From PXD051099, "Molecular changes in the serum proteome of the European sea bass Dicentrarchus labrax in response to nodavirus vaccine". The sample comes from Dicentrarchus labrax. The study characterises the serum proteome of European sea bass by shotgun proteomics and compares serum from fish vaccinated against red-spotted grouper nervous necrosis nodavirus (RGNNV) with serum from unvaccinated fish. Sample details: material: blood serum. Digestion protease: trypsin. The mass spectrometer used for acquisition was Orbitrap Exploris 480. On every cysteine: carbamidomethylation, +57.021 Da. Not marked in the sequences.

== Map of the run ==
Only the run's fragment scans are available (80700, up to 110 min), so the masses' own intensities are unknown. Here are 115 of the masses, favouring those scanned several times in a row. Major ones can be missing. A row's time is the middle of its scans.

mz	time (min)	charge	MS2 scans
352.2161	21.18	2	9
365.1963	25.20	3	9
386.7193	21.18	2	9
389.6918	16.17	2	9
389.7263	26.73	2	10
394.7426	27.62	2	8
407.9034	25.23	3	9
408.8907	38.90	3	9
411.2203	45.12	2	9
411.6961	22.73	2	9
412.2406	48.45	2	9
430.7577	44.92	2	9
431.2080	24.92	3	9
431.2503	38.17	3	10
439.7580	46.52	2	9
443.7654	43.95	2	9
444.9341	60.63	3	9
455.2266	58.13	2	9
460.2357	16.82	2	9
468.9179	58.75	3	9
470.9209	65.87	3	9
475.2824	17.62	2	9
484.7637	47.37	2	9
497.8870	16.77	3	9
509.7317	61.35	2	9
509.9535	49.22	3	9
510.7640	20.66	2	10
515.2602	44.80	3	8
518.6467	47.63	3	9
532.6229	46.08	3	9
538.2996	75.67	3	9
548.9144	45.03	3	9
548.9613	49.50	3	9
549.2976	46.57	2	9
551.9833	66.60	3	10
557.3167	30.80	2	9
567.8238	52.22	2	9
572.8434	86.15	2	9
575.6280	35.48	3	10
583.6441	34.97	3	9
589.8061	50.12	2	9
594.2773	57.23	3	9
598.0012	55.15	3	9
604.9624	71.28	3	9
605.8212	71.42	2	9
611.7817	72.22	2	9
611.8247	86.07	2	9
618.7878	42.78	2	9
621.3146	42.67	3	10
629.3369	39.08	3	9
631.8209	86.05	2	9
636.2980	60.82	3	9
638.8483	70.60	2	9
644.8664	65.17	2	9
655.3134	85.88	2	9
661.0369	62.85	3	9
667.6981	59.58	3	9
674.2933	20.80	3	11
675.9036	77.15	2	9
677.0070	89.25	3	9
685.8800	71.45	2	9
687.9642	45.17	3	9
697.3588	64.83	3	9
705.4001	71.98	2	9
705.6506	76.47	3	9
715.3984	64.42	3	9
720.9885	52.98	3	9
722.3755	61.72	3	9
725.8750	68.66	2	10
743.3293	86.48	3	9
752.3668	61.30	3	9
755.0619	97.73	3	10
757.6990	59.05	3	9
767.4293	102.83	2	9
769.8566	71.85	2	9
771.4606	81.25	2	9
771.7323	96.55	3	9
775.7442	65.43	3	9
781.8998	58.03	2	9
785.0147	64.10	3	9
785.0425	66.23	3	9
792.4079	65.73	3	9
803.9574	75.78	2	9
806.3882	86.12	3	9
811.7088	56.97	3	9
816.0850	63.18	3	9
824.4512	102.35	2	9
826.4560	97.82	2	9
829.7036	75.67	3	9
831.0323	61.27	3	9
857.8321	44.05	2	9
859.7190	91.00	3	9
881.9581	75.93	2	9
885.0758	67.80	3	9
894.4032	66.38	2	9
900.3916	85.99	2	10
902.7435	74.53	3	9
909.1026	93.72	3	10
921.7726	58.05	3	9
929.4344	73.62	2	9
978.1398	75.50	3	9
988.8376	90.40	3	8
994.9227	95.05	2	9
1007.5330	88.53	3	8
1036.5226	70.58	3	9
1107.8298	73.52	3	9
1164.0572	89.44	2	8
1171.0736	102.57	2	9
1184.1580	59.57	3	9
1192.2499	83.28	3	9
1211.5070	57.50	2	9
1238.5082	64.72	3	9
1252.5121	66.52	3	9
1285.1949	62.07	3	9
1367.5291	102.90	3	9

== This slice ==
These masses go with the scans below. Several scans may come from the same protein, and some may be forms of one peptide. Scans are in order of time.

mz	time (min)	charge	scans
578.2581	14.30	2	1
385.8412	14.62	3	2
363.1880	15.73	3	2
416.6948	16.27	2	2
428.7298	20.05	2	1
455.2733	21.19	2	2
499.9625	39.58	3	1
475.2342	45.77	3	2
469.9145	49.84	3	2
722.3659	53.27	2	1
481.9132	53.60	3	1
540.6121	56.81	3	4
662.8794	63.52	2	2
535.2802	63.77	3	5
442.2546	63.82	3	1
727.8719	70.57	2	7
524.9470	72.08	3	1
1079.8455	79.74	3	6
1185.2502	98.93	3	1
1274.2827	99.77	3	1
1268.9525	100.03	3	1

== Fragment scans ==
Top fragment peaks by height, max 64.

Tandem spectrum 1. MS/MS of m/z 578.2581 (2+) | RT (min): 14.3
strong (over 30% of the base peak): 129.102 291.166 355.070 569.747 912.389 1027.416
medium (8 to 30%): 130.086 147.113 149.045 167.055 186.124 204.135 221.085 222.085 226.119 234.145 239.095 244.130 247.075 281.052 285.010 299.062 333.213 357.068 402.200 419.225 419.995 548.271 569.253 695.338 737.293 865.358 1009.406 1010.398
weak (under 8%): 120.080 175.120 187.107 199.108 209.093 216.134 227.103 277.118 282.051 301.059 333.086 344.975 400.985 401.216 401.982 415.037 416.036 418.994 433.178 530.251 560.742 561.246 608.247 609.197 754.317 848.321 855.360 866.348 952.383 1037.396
Fragment assignments: 120.080 -> immonium F, 129.102 -> y1-H2O, 130.086 -> y1-NH3, 147.113 -> y1, 186.124 -> y2-H2O, 187.107 -> y2-NH3, 204.135 -> y2, 216.134 -> a2, 226.119 -> b2-H2O, 227.103 -> b2-NH3, 244.130 -> b2, 277.118 -> int(FE), 291.166 -> y3, 333.086 -> int(N[Deamidated]GC), 401.216 -> y4-H2O, 402.200 -> y4-NH3, 419.225 -> y4, 433.178 -> b7^2, 548.271 -> y5, 569.253 -> parent-H2O^2, 569.747 -> parent-NH3^2, 608.247 -> b5, 695.338 -> y6, 737.293 -> b6, 848.321 -> b7-NH3, 855.360 -> y7, 865.358 -> b7, 912.389 -> y8, 952.383 -> b8, 1009.406 -> b9, 1010.398 -> y9-NH3, 1027.416 -> y9
Leading candidate: KN[Deamidated]GCFEQSGK [99%]

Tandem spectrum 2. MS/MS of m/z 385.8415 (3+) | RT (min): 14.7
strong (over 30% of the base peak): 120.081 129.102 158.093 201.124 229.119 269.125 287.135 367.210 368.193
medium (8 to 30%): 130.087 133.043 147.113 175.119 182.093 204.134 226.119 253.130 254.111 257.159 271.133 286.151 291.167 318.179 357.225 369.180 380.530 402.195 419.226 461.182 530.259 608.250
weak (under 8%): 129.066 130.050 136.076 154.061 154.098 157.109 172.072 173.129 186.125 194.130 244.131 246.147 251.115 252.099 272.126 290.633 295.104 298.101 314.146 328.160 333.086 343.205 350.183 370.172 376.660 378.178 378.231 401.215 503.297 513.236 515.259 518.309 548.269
Same neutral mass as scan 1, at another charge and at about the same time. The peaks in common include that scan's b2, b5, y1, y2, y3, y4 and y5.
Fragment assignments: 120.081 -> immonium F, 129.102 -> y1-H2O, 130.087 -> y1-NH3, 133.043 -> immonium C(cam), 147.113 -> y1, 186.125 -> y2-H2O, 204.134 -> y2, 226.119 -> b2-H2O, 244.131 -> b2, 291.167 -> y3, 333.086 -> int(N[Deamidated]GC), 401.215 -> y4-H2O, 402.195 -> y4-NH3, 419.226 -> y4, 461.182 -> b4, 530.259 -> y5-H2O, 548.269 -> y5, 608.250 -> b5
Leading candidate: KN[Deamidated]GCFEQSGK [98%]

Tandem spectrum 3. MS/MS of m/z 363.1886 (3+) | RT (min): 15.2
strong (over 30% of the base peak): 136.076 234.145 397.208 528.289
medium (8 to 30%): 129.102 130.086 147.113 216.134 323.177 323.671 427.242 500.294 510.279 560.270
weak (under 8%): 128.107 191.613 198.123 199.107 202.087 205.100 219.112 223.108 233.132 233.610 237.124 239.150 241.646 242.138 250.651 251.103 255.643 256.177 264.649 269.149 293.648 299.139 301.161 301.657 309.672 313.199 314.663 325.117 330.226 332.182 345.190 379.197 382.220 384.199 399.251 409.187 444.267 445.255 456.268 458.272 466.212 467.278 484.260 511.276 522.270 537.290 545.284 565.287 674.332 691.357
Fragment assignments: 129.102 -> y1-H2O, 130.086 -> y1-NH3, 136.076 -> immonium Y, 147.113 -> y1, 199.107 -> y3^2, 216.134 -> y2-H2O, 223.108 -> int(YS-CO), 234.145 -> y2, 239.150 -> b2-NH3, 251.103 -> int(YS), 255.643 -> b5-H2O^2, 256.177 -> b2, 264.649 -> b5^2, 313.199 -> b3, 379.197 -> y3-H2O, 397.208 -> y3, 427.242 -> b4, 500.294 -> a5, 510.279 -> b5-H2O, 528.289 -> b5, 560.270 -> y4, 674.332 -> b6-NH3, 691.357 -> b6
Leading candidate: VRGNTYYSK [99%]

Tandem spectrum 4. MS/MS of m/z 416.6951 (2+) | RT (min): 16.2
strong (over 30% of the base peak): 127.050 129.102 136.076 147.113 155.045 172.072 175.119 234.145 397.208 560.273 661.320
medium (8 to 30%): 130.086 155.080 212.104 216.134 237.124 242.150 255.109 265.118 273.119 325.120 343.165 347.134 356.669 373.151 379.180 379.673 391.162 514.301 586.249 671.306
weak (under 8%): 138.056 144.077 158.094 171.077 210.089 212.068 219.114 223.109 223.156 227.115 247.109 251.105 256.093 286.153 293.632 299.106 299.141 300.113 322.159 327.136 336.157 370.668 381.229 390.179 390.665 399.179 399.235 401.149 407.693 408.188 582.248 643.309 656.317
Against scan 3, the neutral mass is about 255.17 Da lighter. Shared peaks include that scan's y1, y2, y3 and y4. Shifted by that mass: scan 3's b4 to 172.072 (b2 here), b5 to 273.119 (b3 here).
Fragment assignments: 129.102 -> y1-H2O, 130.086 -> y1-NH3, 136.076 -> immonium Y, 144.077 -> a2, 147.113 -> y1, 155.045 -> b2-NH3, 172.072 -> b2, 216.134 -> y2-H2O, 223.109 -> int(YS-CO), 234.145 -> y2, 237.124 -> int(TY-CO), 247.109 -> int(TY-H2O), 251.105 -> int(YS), 255.109 -> b3-H2O, 256.093 -> b3-NH3, 265.118 -> int(TY), 273.119 -> b3, 299.141 -> int(YY-CO), 322.159 -> y5-H2O^2, 327.136 -> int(YY), 379.180 -> y6-H2O^2, 379.673 -> y6-NH3^2, 397.208 -> y3, 407.693 -> parent-H2O^2, 560.273 -> y4, 643.309 -> y5-H2O, 661.320 -> y5
Leading candidate: GNTYYSK [99%]

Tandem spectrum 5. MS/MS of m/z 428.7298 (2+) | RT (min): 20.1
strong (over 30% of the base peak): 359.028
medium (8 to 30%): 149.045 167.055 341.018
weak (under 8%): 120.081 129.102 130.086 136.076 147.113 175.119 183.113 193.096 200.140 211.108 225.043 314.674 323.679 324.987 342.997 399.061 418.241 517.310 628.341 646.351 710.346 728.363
Fragment assignments: 129.102 -> y1-H2O, 130.086 -> y1-NH3, 147.113 -> y1, 183.113 -> a2, 193.096 -> b2-H2O, 211.108 -> b2, 314.674 -> y5-H2O^2, 323.679 -> y5^2, 418.241 -> y3, 517.310 -> y4, 628.341 -> y5-H2O, 646.351 -> y5, 710.346 -> b6
Leading candidate: [Gln->pyro-Glu]-QVEVRDK [99%]

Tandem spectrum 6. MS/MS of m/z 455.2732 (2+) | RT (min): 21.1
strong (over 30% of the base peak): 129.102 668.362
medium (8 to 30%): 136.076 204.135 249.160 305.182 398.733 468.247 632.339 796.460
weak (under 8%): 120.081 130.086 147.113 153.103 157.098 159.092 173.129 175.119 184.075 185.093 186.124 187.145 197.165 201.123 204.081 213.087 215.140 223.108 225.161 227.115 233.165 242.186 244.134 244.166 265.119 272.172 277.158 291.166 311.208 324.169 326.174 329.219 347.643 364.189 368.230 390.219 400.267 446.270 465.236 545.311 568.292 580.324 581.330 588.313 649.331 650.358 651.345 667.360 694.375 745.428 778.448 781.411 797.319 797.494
Fragment assignments: 129.102 -> y1-H2O, 130.086 -> y1-NH3, 136.076 -> immonium Y, 147.113 -> y1, 173.129 -> int(SL-CO), 186.124 -> y2-H2O, 201.123 -> int(SL), 204.135 -> y2, 225.161 -> b2-NH3, 242.186 -> b2, 265.119 -> int(YT), 291.166 -> y5^2, 305.182 -> y3, 311.208 -> b3-H2O, 326.174 -> y6-NH3^2, 329.219 -> b3, 364.189 -> int(SLY), 390.219 -> y7-NH3^2, 398.733 -> y7^2, 446.270 -> parent-H2O^2, 465.236 -> int(SLYT), 468.247 -> y4, 581.330 -> y5, 650.358 -> y6-H2O, 668.362 -> y6, 745.428 -> b7-H2O, 778.448 -> y7-H2O, 796.460 -> y7
Leading candidate: LKSLYTGK [99%]

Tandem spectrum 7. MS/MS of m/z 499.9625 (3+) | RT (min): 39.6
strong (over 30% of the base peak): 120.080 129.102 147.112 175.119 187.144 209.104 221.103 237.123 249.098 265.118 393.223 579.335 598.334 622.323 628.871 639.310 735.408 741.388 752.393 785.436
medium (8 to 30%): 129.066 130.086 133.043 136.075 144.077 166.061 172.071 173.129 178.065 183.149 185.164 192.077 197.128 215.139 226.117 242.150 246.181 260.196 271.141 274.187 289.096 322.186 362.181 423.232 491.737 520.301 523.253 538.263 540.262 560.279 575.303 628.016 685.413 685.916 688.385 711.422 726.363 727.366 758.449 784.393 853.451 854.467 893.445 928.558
Fragment assignments: 129.066 -> b2, 175.119 -> y1, 242.150 -> b3, 274.187 -> y2, 520.301 -> y9-NH3^2, 579.335 -> y10^2, 628.871 -> y11^2, 685.413 -> y12^2, 685.916 -> y12^2+i, 758.449 -> y6, 928.558 -> y8
Leading candidate: GAIVTQGLKQVEVR [90%]

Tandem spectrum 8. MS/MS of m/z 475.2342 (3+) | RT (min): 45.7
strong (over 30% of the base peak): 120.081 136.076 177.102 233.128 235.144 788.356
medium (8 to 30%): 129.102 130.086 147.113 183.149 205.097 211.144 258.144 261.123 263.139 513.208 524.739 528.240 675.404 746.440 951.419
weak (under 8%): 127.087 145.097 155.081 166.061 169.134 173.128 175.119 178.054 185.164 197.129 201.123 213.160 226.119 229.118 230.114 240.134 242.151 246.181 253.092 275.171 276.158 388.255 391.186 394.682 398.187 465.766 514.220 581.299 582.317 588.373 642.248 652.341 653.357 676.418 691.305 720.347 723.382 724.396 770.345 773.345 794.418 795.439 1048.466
Fragment assignments: 129.102 -> y1-H2O, 130.086 -> y1-NH3, 136.076 -> immonium Y, 147.113 -> y1, 183.149 -> int(LP-CO), 185.164 -> int(VL-CO), 211.144 -> int(LP), 213.160 -> int(VL), 233.128 -> int(PY-CO), 235.144 -> a2, 253.092 -> int(HD), 258.144 -> y2-H2O, 261.123 -> int(PY), 263.139 -> b2, 276.158 -> y2, 394.682 -> y6^2, 513.208 -> int(PYHD), 524.739 -> y8^2, 528.240 -> y4, 642.248 -> int(PYHDE), 691.305 -> y5, 770.345 -> y6-H2O, 788.356 -> y6, 951.419 -> y7, 1048.466 -> y8
Leading candidate: YVLPYPYHDEK [99%]

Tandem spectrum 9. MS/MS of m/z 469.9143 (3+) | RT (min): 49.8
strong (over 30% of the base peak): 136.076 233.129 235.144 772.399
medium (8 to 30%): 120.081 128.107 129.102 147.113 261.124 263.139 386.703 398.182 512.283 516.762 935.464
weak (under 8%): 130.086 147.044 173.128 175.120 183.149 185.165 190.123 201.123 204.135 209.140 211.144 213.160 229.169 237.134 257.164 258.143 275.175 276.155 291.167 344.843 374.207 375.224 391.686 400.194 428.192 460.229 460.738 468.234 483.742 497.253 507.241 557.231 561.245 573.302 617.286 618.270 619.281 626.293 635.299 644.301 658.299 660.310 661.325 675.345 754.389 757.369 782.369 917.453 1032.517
Fragment assignments: 129.102 -> y1-H2O, 130.086 -> y1-NH3, 136.076 -> immonium Y, 147.113 -> y1, 183.149 -> int(LP-CO), 185.165 -> int(VL-CO), 209.140 -> int(HV-CO), 211.144 -> int(LP), 213.160 -> int(VL), 233.129 -> int(PY-CO), 235.144 -> a2, 237.134 -> int(HV), 258.143 -> y2-H2O, 261.124 -> int(PY), 263.139 -> b2, 276.155 -> y2, 344.843 -> y8^3, 374.207 -> int(LPY), 375.224 -> y3, 386.703 -> y6^2, 398.182 -> int(PYH), 468.234 -> y7^2, 497.253 -> int(PYHV), 512.283 -> y4, 516.762 -> y8^2, 561.245 -> int(YPYH), 573.302 -> y9^2, 626.293 -> int(PYHVE), 658.299 -> int(PYPYH), 675.345 -> y5, 754.389 -> y6-H2O, 757.369 -> int(PYPYHV), 772.399 -> y6, 917.453 -> y7-H2O, 935.464 -> y7, 1032.517 -> y8
Leading candidate: YVLPYPYHVEK [99%]

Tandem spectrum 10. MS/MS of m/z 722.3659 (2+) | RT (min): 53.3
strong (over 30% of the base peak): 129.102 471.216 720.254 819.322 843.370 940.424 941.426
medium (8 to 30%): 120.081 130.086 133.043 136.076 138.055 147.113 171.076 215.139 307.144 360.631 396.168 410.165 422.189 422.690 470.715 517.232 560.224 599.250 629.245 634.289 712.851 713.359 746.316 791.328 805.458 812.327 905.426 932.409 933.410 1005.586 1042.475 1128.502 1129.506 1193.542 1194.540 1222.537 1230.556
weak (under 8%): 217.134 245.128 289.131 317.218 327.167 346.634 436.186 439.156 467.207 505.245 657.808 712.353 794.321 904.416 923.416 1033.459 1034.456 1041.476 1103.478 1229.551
Fragment assignments: 120.081 -> immonium F, 129.102 -> y1-H2O, 130.086 -> y1-NH3, 147.113 -> y1, 317.218 -> y3, 439.156 -> b4, 713.359 -> parent-H2O^2, 805.458 -> y7
Leading candidate: DDAHTVFQNVGLK [90%]
Looks chimeric with: CGRGECVLTSTPPFYECK/3 at m/z 720.99, with 307.144 -> y2, 436.186 -> y3, 560.224 -> b5, 599.250 -> y4, 720.254 -> b6, 746.316 -> y5, 819.322 -> b7, 843.370 -> y6, 932.409 -> b8, 940.424 -> y7, 1033.459 -> b9, 1041.476 -> y8, 1128.502 -> y9, 1229.551 -> y10

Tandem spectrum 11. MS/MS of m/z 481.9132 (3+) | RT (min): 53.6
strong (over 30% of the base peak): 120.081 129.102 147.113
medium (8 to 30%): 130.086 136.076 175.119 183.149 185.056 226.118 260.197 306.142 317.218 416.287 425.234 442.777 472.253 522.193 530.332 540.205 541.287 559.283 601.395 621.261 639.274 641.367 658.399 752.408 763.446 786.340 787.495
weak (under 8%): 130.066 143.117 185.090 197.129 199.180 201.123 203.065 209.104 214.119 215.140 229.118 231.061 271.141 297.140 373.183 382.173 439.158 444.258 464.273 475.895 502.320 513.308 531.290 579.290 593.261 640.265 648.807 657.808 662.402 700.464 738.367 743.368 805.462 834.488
The same neutral mass as scan 10, at another charge and at about the same time. The peaks in common include that scan's b4, y1, y3 and y7.
Fragment assignments: 120.081 -> immonium F, 129.102 -> y1-H2O, 130.086 -> y1-NH3, 147.113 -> y1, 201.123 -> int(TV), 203.065 -> a2, 209.104 -> int(AH), 214.119 -> int(NV), 231.061 -> b2, 260.197 -> y2, 271.141 -> int(NVG), 317.218 -> y3, 416.287 -> y4, 439.158 -> b4, 444.258 -> y8-NH3^2, 513.308 -> y5-NH3, 522.193 -> b5-H2O, 530.332 -> y5, 540.205 -> b5, 621.261 -> b6-H2O, 639.274 -> b6, 641.367 -> y6-NH3, 786.340 -> b7, 805.462 -> y7
Leading candidate: DDAHTVFQNVGLK [99%]

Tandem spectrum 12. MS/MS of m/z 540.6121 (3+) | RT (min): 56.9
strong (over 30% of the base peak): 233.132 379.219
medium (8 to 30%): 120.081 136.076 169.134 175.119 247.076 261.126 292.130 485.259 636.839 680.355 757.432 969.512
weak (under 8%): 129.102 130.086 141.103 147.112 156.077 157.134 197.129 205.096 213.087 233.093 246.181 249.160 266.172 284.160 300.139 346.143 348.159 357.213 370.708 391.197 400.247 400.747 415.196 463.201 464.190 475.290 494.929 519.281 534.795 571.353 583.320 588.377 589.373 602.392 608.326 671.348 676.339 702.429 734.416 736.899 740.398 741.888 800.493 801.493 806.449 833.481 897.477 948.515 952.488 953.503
Fragment assignments: 120.081 -> immonium F, 175.119 -> y1, 197.129 -> b2-CH4SO, 205.096 -> int(GF), 213.087 -> int(PD), 233.132 -> a2, 261.126 -> b2, 266.172 -> y4^2, 284.160 -> b3-CH4SO, 292.130 -> int(SGF), 348.159 -> b3, 370.708 -> y6-NH3^2, 379.219 -> y6^2, 391.197 -> int(SGFV), 485.259 -> y8^2, 519.281 -> parent-CH4SO^3, 534.795 -> y9^2, 583.320 -> int(PESLR), 608.326 -> y10^2, 636.839 -> y11^2, 671.348 -> y12-H2O^2, 680.355 -> y12^2, 736.899 -> y13^2, 740.398 -> y6-NH3, 757.432 -> y6, 952.488 -> y8-NH3, 969.512 -> y8
Leading candidate: M[Oxidation]LSGFVPDPESLRR [99%]

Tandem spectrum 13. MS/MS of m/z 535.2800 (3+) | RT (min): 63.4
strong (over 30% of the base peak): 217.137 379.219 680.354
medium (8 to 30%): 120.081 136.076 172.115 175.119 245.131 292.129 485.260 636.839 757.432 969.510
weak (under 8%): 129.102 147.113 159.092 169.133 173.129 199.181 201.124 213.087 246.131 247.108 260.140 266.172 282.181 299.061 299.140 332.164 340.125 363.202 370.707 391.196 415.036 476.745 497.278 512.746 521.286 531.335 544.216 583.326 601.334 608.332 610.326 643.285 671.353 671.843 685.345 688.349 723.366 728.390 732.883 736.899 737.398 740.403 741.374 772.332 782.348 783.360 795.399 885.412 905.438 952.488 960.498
Relative to scan 12, the neutral mass is about 16.00 Da lighter. The peaks in common include that scan's y6, y6^2, y8, y8^2, y10^2, y11^2, y12^2 and y13^2. Shifted by that mass: scan 12's b2 to 245.131, b3 to 332.164.
Fragment assignments: 120.081 -> immonium F, 173.129 -> int(LS-CO), 175.119 -> y1, 201.124 -> int(LS), 213.087 -> int(PD), 217.137 -> a2, 245.131 -> b2, 266.172 -> y4^2, 292.129 -> int(SGF), 332.164 -> b3, 370.707 -> y6-NH3^2, 379.219 -> y6^2, 391.196 -> int(SGFV), 476.745 -> y8-NH3^2, 485.260 -> y8^2, 531.335 -> y4, 608.332 -> y10^2, 636.839 -> y11^2, 671.353 -> y12-H2O^2, 671.843 -> y12-NH3^2, 680.354 -> y12^2, 728.390 -> y13-NH3^2, 736.899 -> y13^2, 737.398 -> y13^2+i, 740.403 -> y6-NH3, 757.432 -> y6, 952.488 -> y8-NH3, 969.510 -> y8
Leading candidate: MLSGFVPDPESLRR [99%]

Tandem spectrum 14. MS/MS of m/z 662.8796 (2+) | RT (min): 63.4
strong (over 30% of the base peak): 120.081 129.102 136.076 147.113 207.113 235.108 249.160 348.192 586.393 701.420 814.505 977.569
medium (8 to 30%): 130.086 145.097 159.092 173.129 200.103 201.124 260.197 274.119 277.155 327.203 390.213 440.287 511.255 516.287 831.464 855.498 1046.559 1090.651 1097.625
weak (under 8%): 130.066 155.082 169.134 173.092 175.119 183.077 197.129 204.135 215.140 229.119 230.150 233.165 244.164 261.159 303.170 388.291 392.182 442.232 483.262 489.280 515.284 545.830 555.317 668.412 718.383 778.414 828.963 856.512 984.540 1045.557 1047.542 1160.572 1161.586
Fragment assignments: 120.081 -> immonium F, 129.102 -> y1-H2O, 130.086 -> y1-NH3, 136.076 -> immonium Y, 147.113 -> y1, 201.124 -> int(ID-CO), 207.113 -> a2, 229.119 -> int(ID), 230.150 -> int(TK), 233.165 -> int(FI-CO), 235.108 -> b2, 249.160 -> int(IY-CO), 260.197 -> y2, 261.159 -> int(FI), 277.155 -> int(IY), 327.203 -> int(PTK), 348.192 -> b3, 388.291 -> y3, 392.182 -> int(YID), 440.287 -> int(PTKI), 442.232 -> int(DPTK), 483.262 -> a4, 511.255 -> b4, 545.830 -> y9^2, 586.393 -> y5, 701.420 -> y6, 814.505 -> y7, 977.569 -> y8, 1047.542 -> b9-H2O, 1090.651 -> y9
Leading candidate: SFIYIDPTKIK [99%]

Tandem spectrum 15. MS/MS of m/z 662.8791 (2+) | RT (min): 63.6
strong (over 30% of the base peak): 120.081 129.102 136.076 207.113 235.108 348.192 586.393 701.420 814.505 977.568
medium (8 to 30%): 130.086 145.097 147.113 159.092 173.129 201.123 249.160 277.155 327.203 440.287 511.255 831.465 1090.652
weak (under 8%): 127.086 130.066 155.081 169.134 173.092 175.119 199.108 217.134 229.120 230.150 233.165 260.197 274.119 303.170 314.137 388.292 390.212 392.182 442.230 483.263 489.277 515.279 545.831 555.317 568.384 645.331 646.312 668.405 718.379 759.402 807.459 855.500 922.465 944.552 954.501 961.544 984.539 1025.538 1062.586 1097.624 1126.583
Same precursor as scan 14 and at about the same time. The peaks in common include scan 14's y2, y3, y5, y6, y7, y8, y9 and y9^2.
Fragment assignments: 120.081 -> immonium F, 129.102 -> y1-H2O, 130.086 -> y1-NH3, 136.076 -> immonium Y, 147.113 -> y1, 199.108 -> int(PT), 207.113 -> a2, 229.120 -> int(ID), 230.150 -> int(TK), 235.108 -> b2, 249.160 -> int(IY-CO), 260.197 -> y2, 277.155 -> int(IY), 314.137 -> int(DPT), 327.203 -> int(PTK), 348.192 -> b3, 388.292 -> y3, 392.182 -> int(YID), 440.287 -> int(PTKI), 442.230 -> int(DPTK), 483.263 -> a4, 511.255 -> b4, 545.831 -> y9^2, 568.384 -> y5-H2O, 586.393 -> y5, 701.420 -> y6, 814.505 -> y7, 977.568 -> y8, 1090.652 -> y9
Leading candidate: SFIYIDPTKIK [99%]
Looks chimeric with: TVTAM[Oxidation]DVVYALK/2 at m/z 663.85, with 201.123 -> b2, 807.459 -> y7, 954.501 -> y8, 1025.538 -> y9, 1126.583 -> y10

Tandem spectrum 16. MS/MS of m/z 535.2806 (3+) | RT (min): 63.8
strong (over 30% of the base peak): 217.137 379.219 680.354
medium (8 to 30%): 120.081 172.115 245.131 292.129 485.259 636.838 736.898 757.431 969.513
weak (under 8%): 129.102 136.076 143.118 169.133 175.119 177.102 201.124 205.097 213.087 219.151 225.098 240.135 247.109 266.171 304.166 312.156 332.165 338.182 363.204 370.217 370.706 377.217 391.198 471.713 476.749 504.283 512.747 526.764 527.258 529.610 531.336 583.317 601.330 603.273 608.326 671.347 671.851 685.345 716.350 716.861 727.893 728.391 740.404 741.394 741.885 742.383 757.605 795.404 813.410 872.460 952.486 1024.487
The same precursor as scan 13 and at about the same time. Shared peaks include scan 13's y6, y6^2, y8, y8^2, y10^2, y11^2, y12^2 and y13^2.
Fragment assignments: 120.081 -> immonium F, 175.119 -> y1, 177.102 -> int(GF-CO), 201.124 -> int(LS), 205.097 -> int(GF), 213.087 -> int(PD), 217.137 -> a2, 245.131 -> b2, 266.171 -> y4^2, 292.129 -> int(SGF), 304.166 -> a3, 312.156 -> int(VPD), 332.165 -> b3, 370.217 -> y6-H2O^2, 370.706 -> y6-NH3^2, 379.219 -> y6^2, 391.198 -> int(SGFV), 476.749 -> y8-NH3^2, 485.259 -> y8^2, 531.336 -> y4, 583.317 -> int(PESLR), 608.326 -> y10^2, 636.838 -> y11^2, 671.347 -> y12-H2O^2, 671.851 -> y12-H2O^2+i, 680.354 -> y12^2, 727.893 -> y13-H2O^2, 728.391 -> y13-H2O^2+i, 736.898 -> y13^2, 740.404 -> y6-NH3, 757.431 -> y6, 872.460 -> y7, 952.486 -> y8-NH3, 969.513 -> y8
Leading candidate: MLSGFVPDPESLRR [99%]

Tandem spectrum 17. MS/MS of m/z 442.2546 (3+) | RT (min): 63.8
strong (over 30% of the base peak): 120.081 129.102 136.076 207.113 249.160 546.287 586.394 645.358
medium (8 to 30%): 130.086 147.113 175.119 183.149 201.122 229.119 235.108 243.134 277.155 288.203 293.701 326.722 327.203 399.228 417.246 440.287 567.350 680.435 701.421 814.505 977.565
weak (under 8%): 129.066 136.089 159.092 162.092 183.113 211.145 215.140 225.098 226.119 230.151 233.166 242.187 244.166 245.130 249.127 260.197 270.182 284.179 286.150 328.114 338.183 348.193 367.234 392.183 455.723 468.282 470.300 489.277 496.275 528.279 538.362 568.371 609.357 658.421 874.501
Same neutral mass as scan 15, in a different charge state and at about the same time. The peaks in common include scan 15's b2, b3, y1, y2, y5, y6, y7 and y8.
Fragment assignments: 120.081 -> immonium F, 129.102 -> y1-H2O, 130.086 -> y1-NH3, 136.076 -> immonium Y, 147.113 -> y1, 201.122 -> int(ID-CO), 207.113 -> a2, 229.119 -> int(ID), 230.151 -> int(TK), 235.108 -> b2, 242.187 -> y2-H2O, 249.160 -> int(IY-CO), 260.197 -> y2, 277.155 -> int(IY), 293.701 -> y5^2, 327.203 -> int(PTK), 348.193 -> b3, 392.183 -> int(YID), 440.287 -> int(PTKI), 586.394 -> y5, 701.421 -> y6, 814.505 -> y7, 977.565 -> y8
Leading candidate: SFIYIDPTKIK [99%]
Looks chimeric with: VKLEPIVEELR/3 at m/z 442.27, with 175.119 -> y1, 288.203 -> y2, 417.246 -> y3, 470.300 -> b4, 546.287 -> y4, 567.350 -> b5, 645.358 -> y5, 680.435 -> b6

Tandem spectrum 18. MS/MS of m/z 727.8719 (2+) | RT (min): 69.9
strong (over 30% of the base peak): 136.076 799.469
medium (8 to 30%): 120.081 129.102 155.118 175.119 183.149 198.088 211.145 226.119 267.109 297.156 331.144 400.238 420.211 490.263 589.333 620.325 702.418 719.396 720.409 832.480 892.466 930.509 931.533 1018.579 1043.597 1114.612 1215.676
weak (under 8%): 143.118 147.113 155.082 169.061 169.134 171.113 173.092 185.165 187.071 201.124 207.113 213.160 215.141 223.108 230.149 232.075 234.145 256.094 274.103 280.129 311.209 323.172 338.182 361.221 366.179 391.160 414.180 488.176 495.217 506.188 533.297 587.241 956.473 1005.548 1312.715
Fragment assignments: 129.102 -> y1-H2O, 136.076 -> immonium Y, 147.113 -> y1, 169.061 -> b2-H2O, 187.071 -> b2, 234.145 -> y2, 256.094 -> b3-H2O, 274.103 -> b3, 420.211 -> y4, 506.188 -> b5-H2O, 533.297 -> y5, 620.325 -> y6, 719.396 -> y7, 832.480 -> y8, 1018.579 -> y10
Leading candidate: EGSYSVIVSIGESK [99%]

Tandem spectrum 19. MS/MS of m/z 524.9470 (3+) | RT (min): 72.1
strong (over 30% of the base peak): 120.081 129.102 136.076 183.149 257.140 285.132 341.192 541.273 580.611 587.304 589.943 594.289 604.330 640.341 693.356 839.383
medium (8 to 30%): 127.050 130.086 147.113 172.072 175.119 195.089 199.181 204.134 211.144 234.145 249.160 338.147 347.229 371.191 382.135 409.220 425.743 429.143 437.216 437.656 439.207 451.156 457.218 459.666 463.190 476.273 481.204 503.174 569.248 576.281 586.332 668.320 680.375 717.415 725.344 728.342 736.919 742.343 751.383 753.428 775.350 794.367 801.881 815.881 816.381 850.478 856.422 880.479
Fragment assignments: 129.102 -> y1-H2O, 130.086 -> y1-NH3, 136.076 -> immonium Y, 147.113 -> y1, 234.145 -> y2, 347.229 -> y3, 371.191 -> int(IQE), 382.135 -> b3, 463.190 -> b4-H2O, 476.273 -> y4, 481.204 -> b4, 576.281 -> b5-H2O, 587.304 -> y5-NH3, 594.289 -> b5, 604.330 -> y5, 693.356 -> b6, 717.415 -> y6, 856.422 -> b7, 880.479 -> y7
Leading candidate: EDHVLVYIQELSK [99%]

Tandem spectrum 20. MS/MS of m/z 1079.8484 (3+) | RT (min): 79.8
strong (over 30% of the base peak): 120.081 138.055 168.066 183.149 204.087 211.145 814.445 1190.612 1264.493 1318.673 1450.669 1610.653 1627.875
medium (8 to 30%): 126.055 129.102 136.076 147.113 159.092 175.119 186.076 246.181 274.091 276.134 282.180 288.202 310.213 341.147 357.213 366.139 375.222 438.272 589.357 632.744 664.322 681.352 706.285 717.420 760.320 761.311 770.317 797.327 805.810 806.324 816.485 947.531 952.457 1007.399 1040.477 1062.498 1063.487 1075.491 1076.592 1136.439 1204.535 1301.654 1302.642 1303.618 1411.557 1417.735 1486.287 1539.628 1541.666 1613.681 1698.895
Fragment assignments: 120.081 -> immonium F, 129.102 -> y1-H2O, 147.113 -> y1, 183.149 -> int(PL-CO), 211.145 -> int(PL), 246.181 -> y2, 276.134 -> int(QF), 282.180 -> int(APL), 310.213 -> int(PLV), 357.213 -> y3-H2O, 375.222 -> y3, 438.272 -> int(PLVQ), 589.357 -> y5, 632.744 -> b11^2, 706.285 -> b12^2, 717.420 -> y6, 760.320 -> b7, 761.311 -> b13-H2O^2, 770.317 -> b13^2, 797.327 -> b14-NH3^2, 814.445 -> y14^2, 816.485 -> y7, 947.531 -> y8, 1007.399 -> b9, 1136.439 -> b10, 1190.612 -> y10, 1264.493 -> b11, 1301.654 -> y11-NH3, 1318.673 -> y11, 1411.557 -> b12, 1417.735 -> y12, 1539.628 -> b13, 1610.653 -> b14, 1627.875 -> y14, 1698.895 -> y15
Leading candidate: TSSEAFHSCEQFQAPLVQNEMVQTLEVK [99%]

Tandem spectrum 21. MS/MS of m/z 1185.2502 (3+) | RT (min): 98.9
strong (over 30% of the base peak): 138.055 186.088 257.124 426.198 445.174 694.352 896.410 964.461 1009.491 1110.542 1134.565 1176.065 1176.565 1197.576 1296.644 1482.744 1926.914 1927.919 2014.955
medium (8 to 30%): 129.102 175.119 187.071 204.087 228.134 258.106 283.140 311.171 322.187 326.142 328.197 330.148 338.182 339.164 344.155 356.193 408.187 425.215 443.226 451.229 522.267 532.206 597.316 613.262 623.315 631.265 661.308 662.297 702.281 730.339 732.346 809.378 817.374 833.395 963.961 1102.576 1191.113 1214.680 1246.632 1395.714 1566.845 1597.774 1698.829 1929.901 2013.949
Fragment assignments: 175.119 -> y1, 187.071 -> b2, 258.106 -> b3, 328.197 -> y3-NH3, 1102.576 -> y22-CH4SO^2, 1134.565 -> y22^2, 1191.113 -> y23^2, 1246.632 -> y24-NH3^2, 1566.845 -> y16
Leading candidate: GEALTEETDVQLPDNM[Oxidation]IDGSAHATLSVLGDILGR [60%]

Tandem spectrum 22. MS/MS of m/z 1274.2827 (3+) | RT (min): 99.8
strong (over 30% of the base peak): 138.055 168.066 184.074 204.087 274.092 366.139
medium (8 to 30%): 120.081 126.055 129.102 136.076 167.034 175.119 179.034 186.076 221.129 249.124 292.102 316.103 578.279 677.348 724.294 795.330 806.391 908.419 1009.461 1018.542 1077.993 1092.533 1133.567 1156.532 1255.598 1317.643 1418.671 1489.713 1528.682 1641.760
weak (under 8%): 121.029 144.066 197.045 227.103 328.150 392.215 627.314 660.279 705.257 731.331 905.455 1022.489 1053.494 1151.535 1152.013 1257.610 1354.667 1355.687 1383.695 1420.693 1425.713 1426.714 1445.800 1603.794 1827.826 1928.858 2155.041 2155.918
Fragment assignments: 120.081 -> immonium F, 136.076 -> immonium Y, 175.119 -> y1, 724.294 -> y6, 731.331 -> y7-CH4SO, 795.330 -> y7, 905.455 -> b8, 908.419 -> y8, 1009.461 -> y9, 1053.494 -> b19^2, 1092.533 -> y10-CH4SO, 1156.532 -> y10, 1255.598 -> y11, 1354.667 -> y12-CH4SO, 1418.671 -> y12, 1489.713 -> y13
Leading candidate: SLSCLKESFSDLSNTYTTALLAYVFTLAGDM[Oxidation]ETR [90%]

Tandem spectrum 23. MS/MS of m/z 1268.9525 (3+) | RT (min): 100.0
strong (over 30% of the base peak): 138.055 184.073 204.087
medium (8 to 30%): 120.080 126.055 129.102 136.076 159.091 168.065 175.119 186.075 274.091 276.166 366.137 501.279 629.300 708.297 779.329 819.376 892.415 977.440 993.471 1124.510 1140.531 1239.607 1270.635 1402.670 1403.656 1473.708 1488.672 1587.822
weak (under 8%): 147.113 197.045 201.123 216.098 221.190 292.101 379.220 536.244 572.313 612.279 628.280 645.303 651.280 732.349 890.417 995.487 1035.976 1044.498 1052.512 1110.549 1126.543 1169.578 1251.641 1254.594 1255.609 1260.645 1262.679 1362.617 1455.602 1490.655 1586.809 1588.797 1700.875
Against scan 22, this peptide measures about 15.99 Da lighter. The peaks in common include scan 22's y1. Shifted by that mass: that scan's y6 to 708.297, y7 to 779.329, y8 to 892.415, y9 to 993.471, y10 to 1140.531.
Fragment assignments: 120.080 -> immonium F, 136.076 -> immonium Y, 175.119 -> y1, 201.123 -> b2, 276.166 -> y2, 536.244 -> y4, 651.280 -> y5, 708.297 -> y6, 779.329 -> y7, 892.415 -> y8, 993.471 -> y9, 1044.498 -> b19-H2O^2, 1052.512 -> b9, 1110.549 -> y20-NH3^2, 1140.531 -> y10, 1239.607 -> y11, 1402.670 -> y12, 1473.708 -> y13, 1586.809 -> y14, 1587.822 -> y14+i
Leading candidate: SLSCLKESFSDLSNTYTTALLAYVFTLAGDMETR [90%]

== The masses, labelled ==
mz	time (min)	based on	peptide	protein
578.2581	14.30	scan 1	KN[Deamidated]GCFEQSGK	a variant or close relative of Alpha-2-macroglobulin (A0A8P4G730)
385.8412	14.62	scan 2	KN[Deamidated]GCFEQSGK	a variant or close relative of Alpha-2-macroglobulin (A0A8P4G730)
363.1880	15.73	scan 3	VRGNTYYSK	a variant or close relative of Alpha-2-macroglobulin (A0A8P4G730)
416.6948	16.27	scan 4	GNTYYSK	a variant or close relative of Alpha-2-macroglobulin (A0A8P4G730)
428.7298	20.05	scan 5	[Gln->pyro-Glu]-QVEVRDK	a variant or close relative of Alpha-2-macroglobulin (A0A8P4G730)
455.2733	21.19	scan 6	LKSLYTGK	a variant or close relative of Alpha-2-macroglobulin (A0A8P4G730)
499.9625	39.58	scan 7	GAIVTQGLKQVEVR	a variant or close relative of Alpha-2-macroglobulin (A0A8P4G730)
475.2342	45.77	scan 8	YVLPYPYHDEK	a variant or close relative of Alpha-2-macroglobulin (A0A8P4G730)
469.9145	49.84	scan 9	YVLPYPYHVEK	a variant or close relative of Alpha-2-macroglobulin (A0A8P4G730)
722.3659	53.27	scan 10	DDAHTVFQNVGLK	a variant or close relative of Alpha-2-macroglobulin (A0A8P4G730)
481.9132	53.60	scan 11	DDAHTVFQNVGLK	a variant or close relative of Alpha-2-macroglobulin (A0A8P4G730)
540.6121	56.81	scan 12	M[Oxidation]LSGFVPDPESLRR	a variant or close relative of Alpha-2-macroglobulin (A0A8P4G730)
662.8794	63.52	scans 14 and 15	SFIYIDPTKIK	a variant or close relative of Alpha-2-macroglobulin (A0A8P4G730)
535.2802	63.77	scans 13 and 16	MLSGFVPDPESLRR	a variant or close relative of Alpha-2-macroglobulin (A0A8P4G730)
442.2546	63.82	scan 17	SFIYIDPTKIK	a variant or close relative of Alpha-2-macroglobulin (A0A8P4G730)
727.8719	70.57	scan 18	EGSYSVIVSIGESK	a variant or close relative of Alpha-2-macroglobulin (A0A8P4G730)
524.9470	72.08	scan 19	EDHVLVYIQELSK	a variant or close relative of Alpha-2-macroglobulin (A0A8P4G730)
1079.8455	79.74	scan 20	TSSEAFHSCEQFQAPLVQNEMVQTLEVK	a variant or close relative of Alpha-2-macroglobulin (A0A8P4G730)
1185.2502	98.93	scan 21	GEALTEETDVQLPDNM[Oxidation]IDGSAHATLSVLGDILGR (uncertain)	a variant or close relative of Alpha-2-macroglobulin (A0A8P4G730), if the peptide is right
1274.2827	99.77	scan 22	SLSCLKESFSDLSNTYTTALLAYVFTLAGDM[Oxidation]ETR	a variant or close relative of Alpha-2-macroglobulin (A0A8P4G730)
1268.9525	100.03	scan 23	SLSCLKESFSDLSNTYTTALLAYVFTLAGDMETR	a variant or close relative of Alpha-2-macroglobulin (A0A8P4G730)

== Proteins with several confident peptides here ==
- Scans 1, 2, 3, 4, 5, 6, 7, 8, 9, 10, 11, 12, 13, 14, 15, 16, 17, 18, 19, 20, 22 and 23: 15 peptides of Alpha-2-macroglobulin (LOC127362165, A0A8P4G730) or of its close relatives. Scan 21 may belong here too.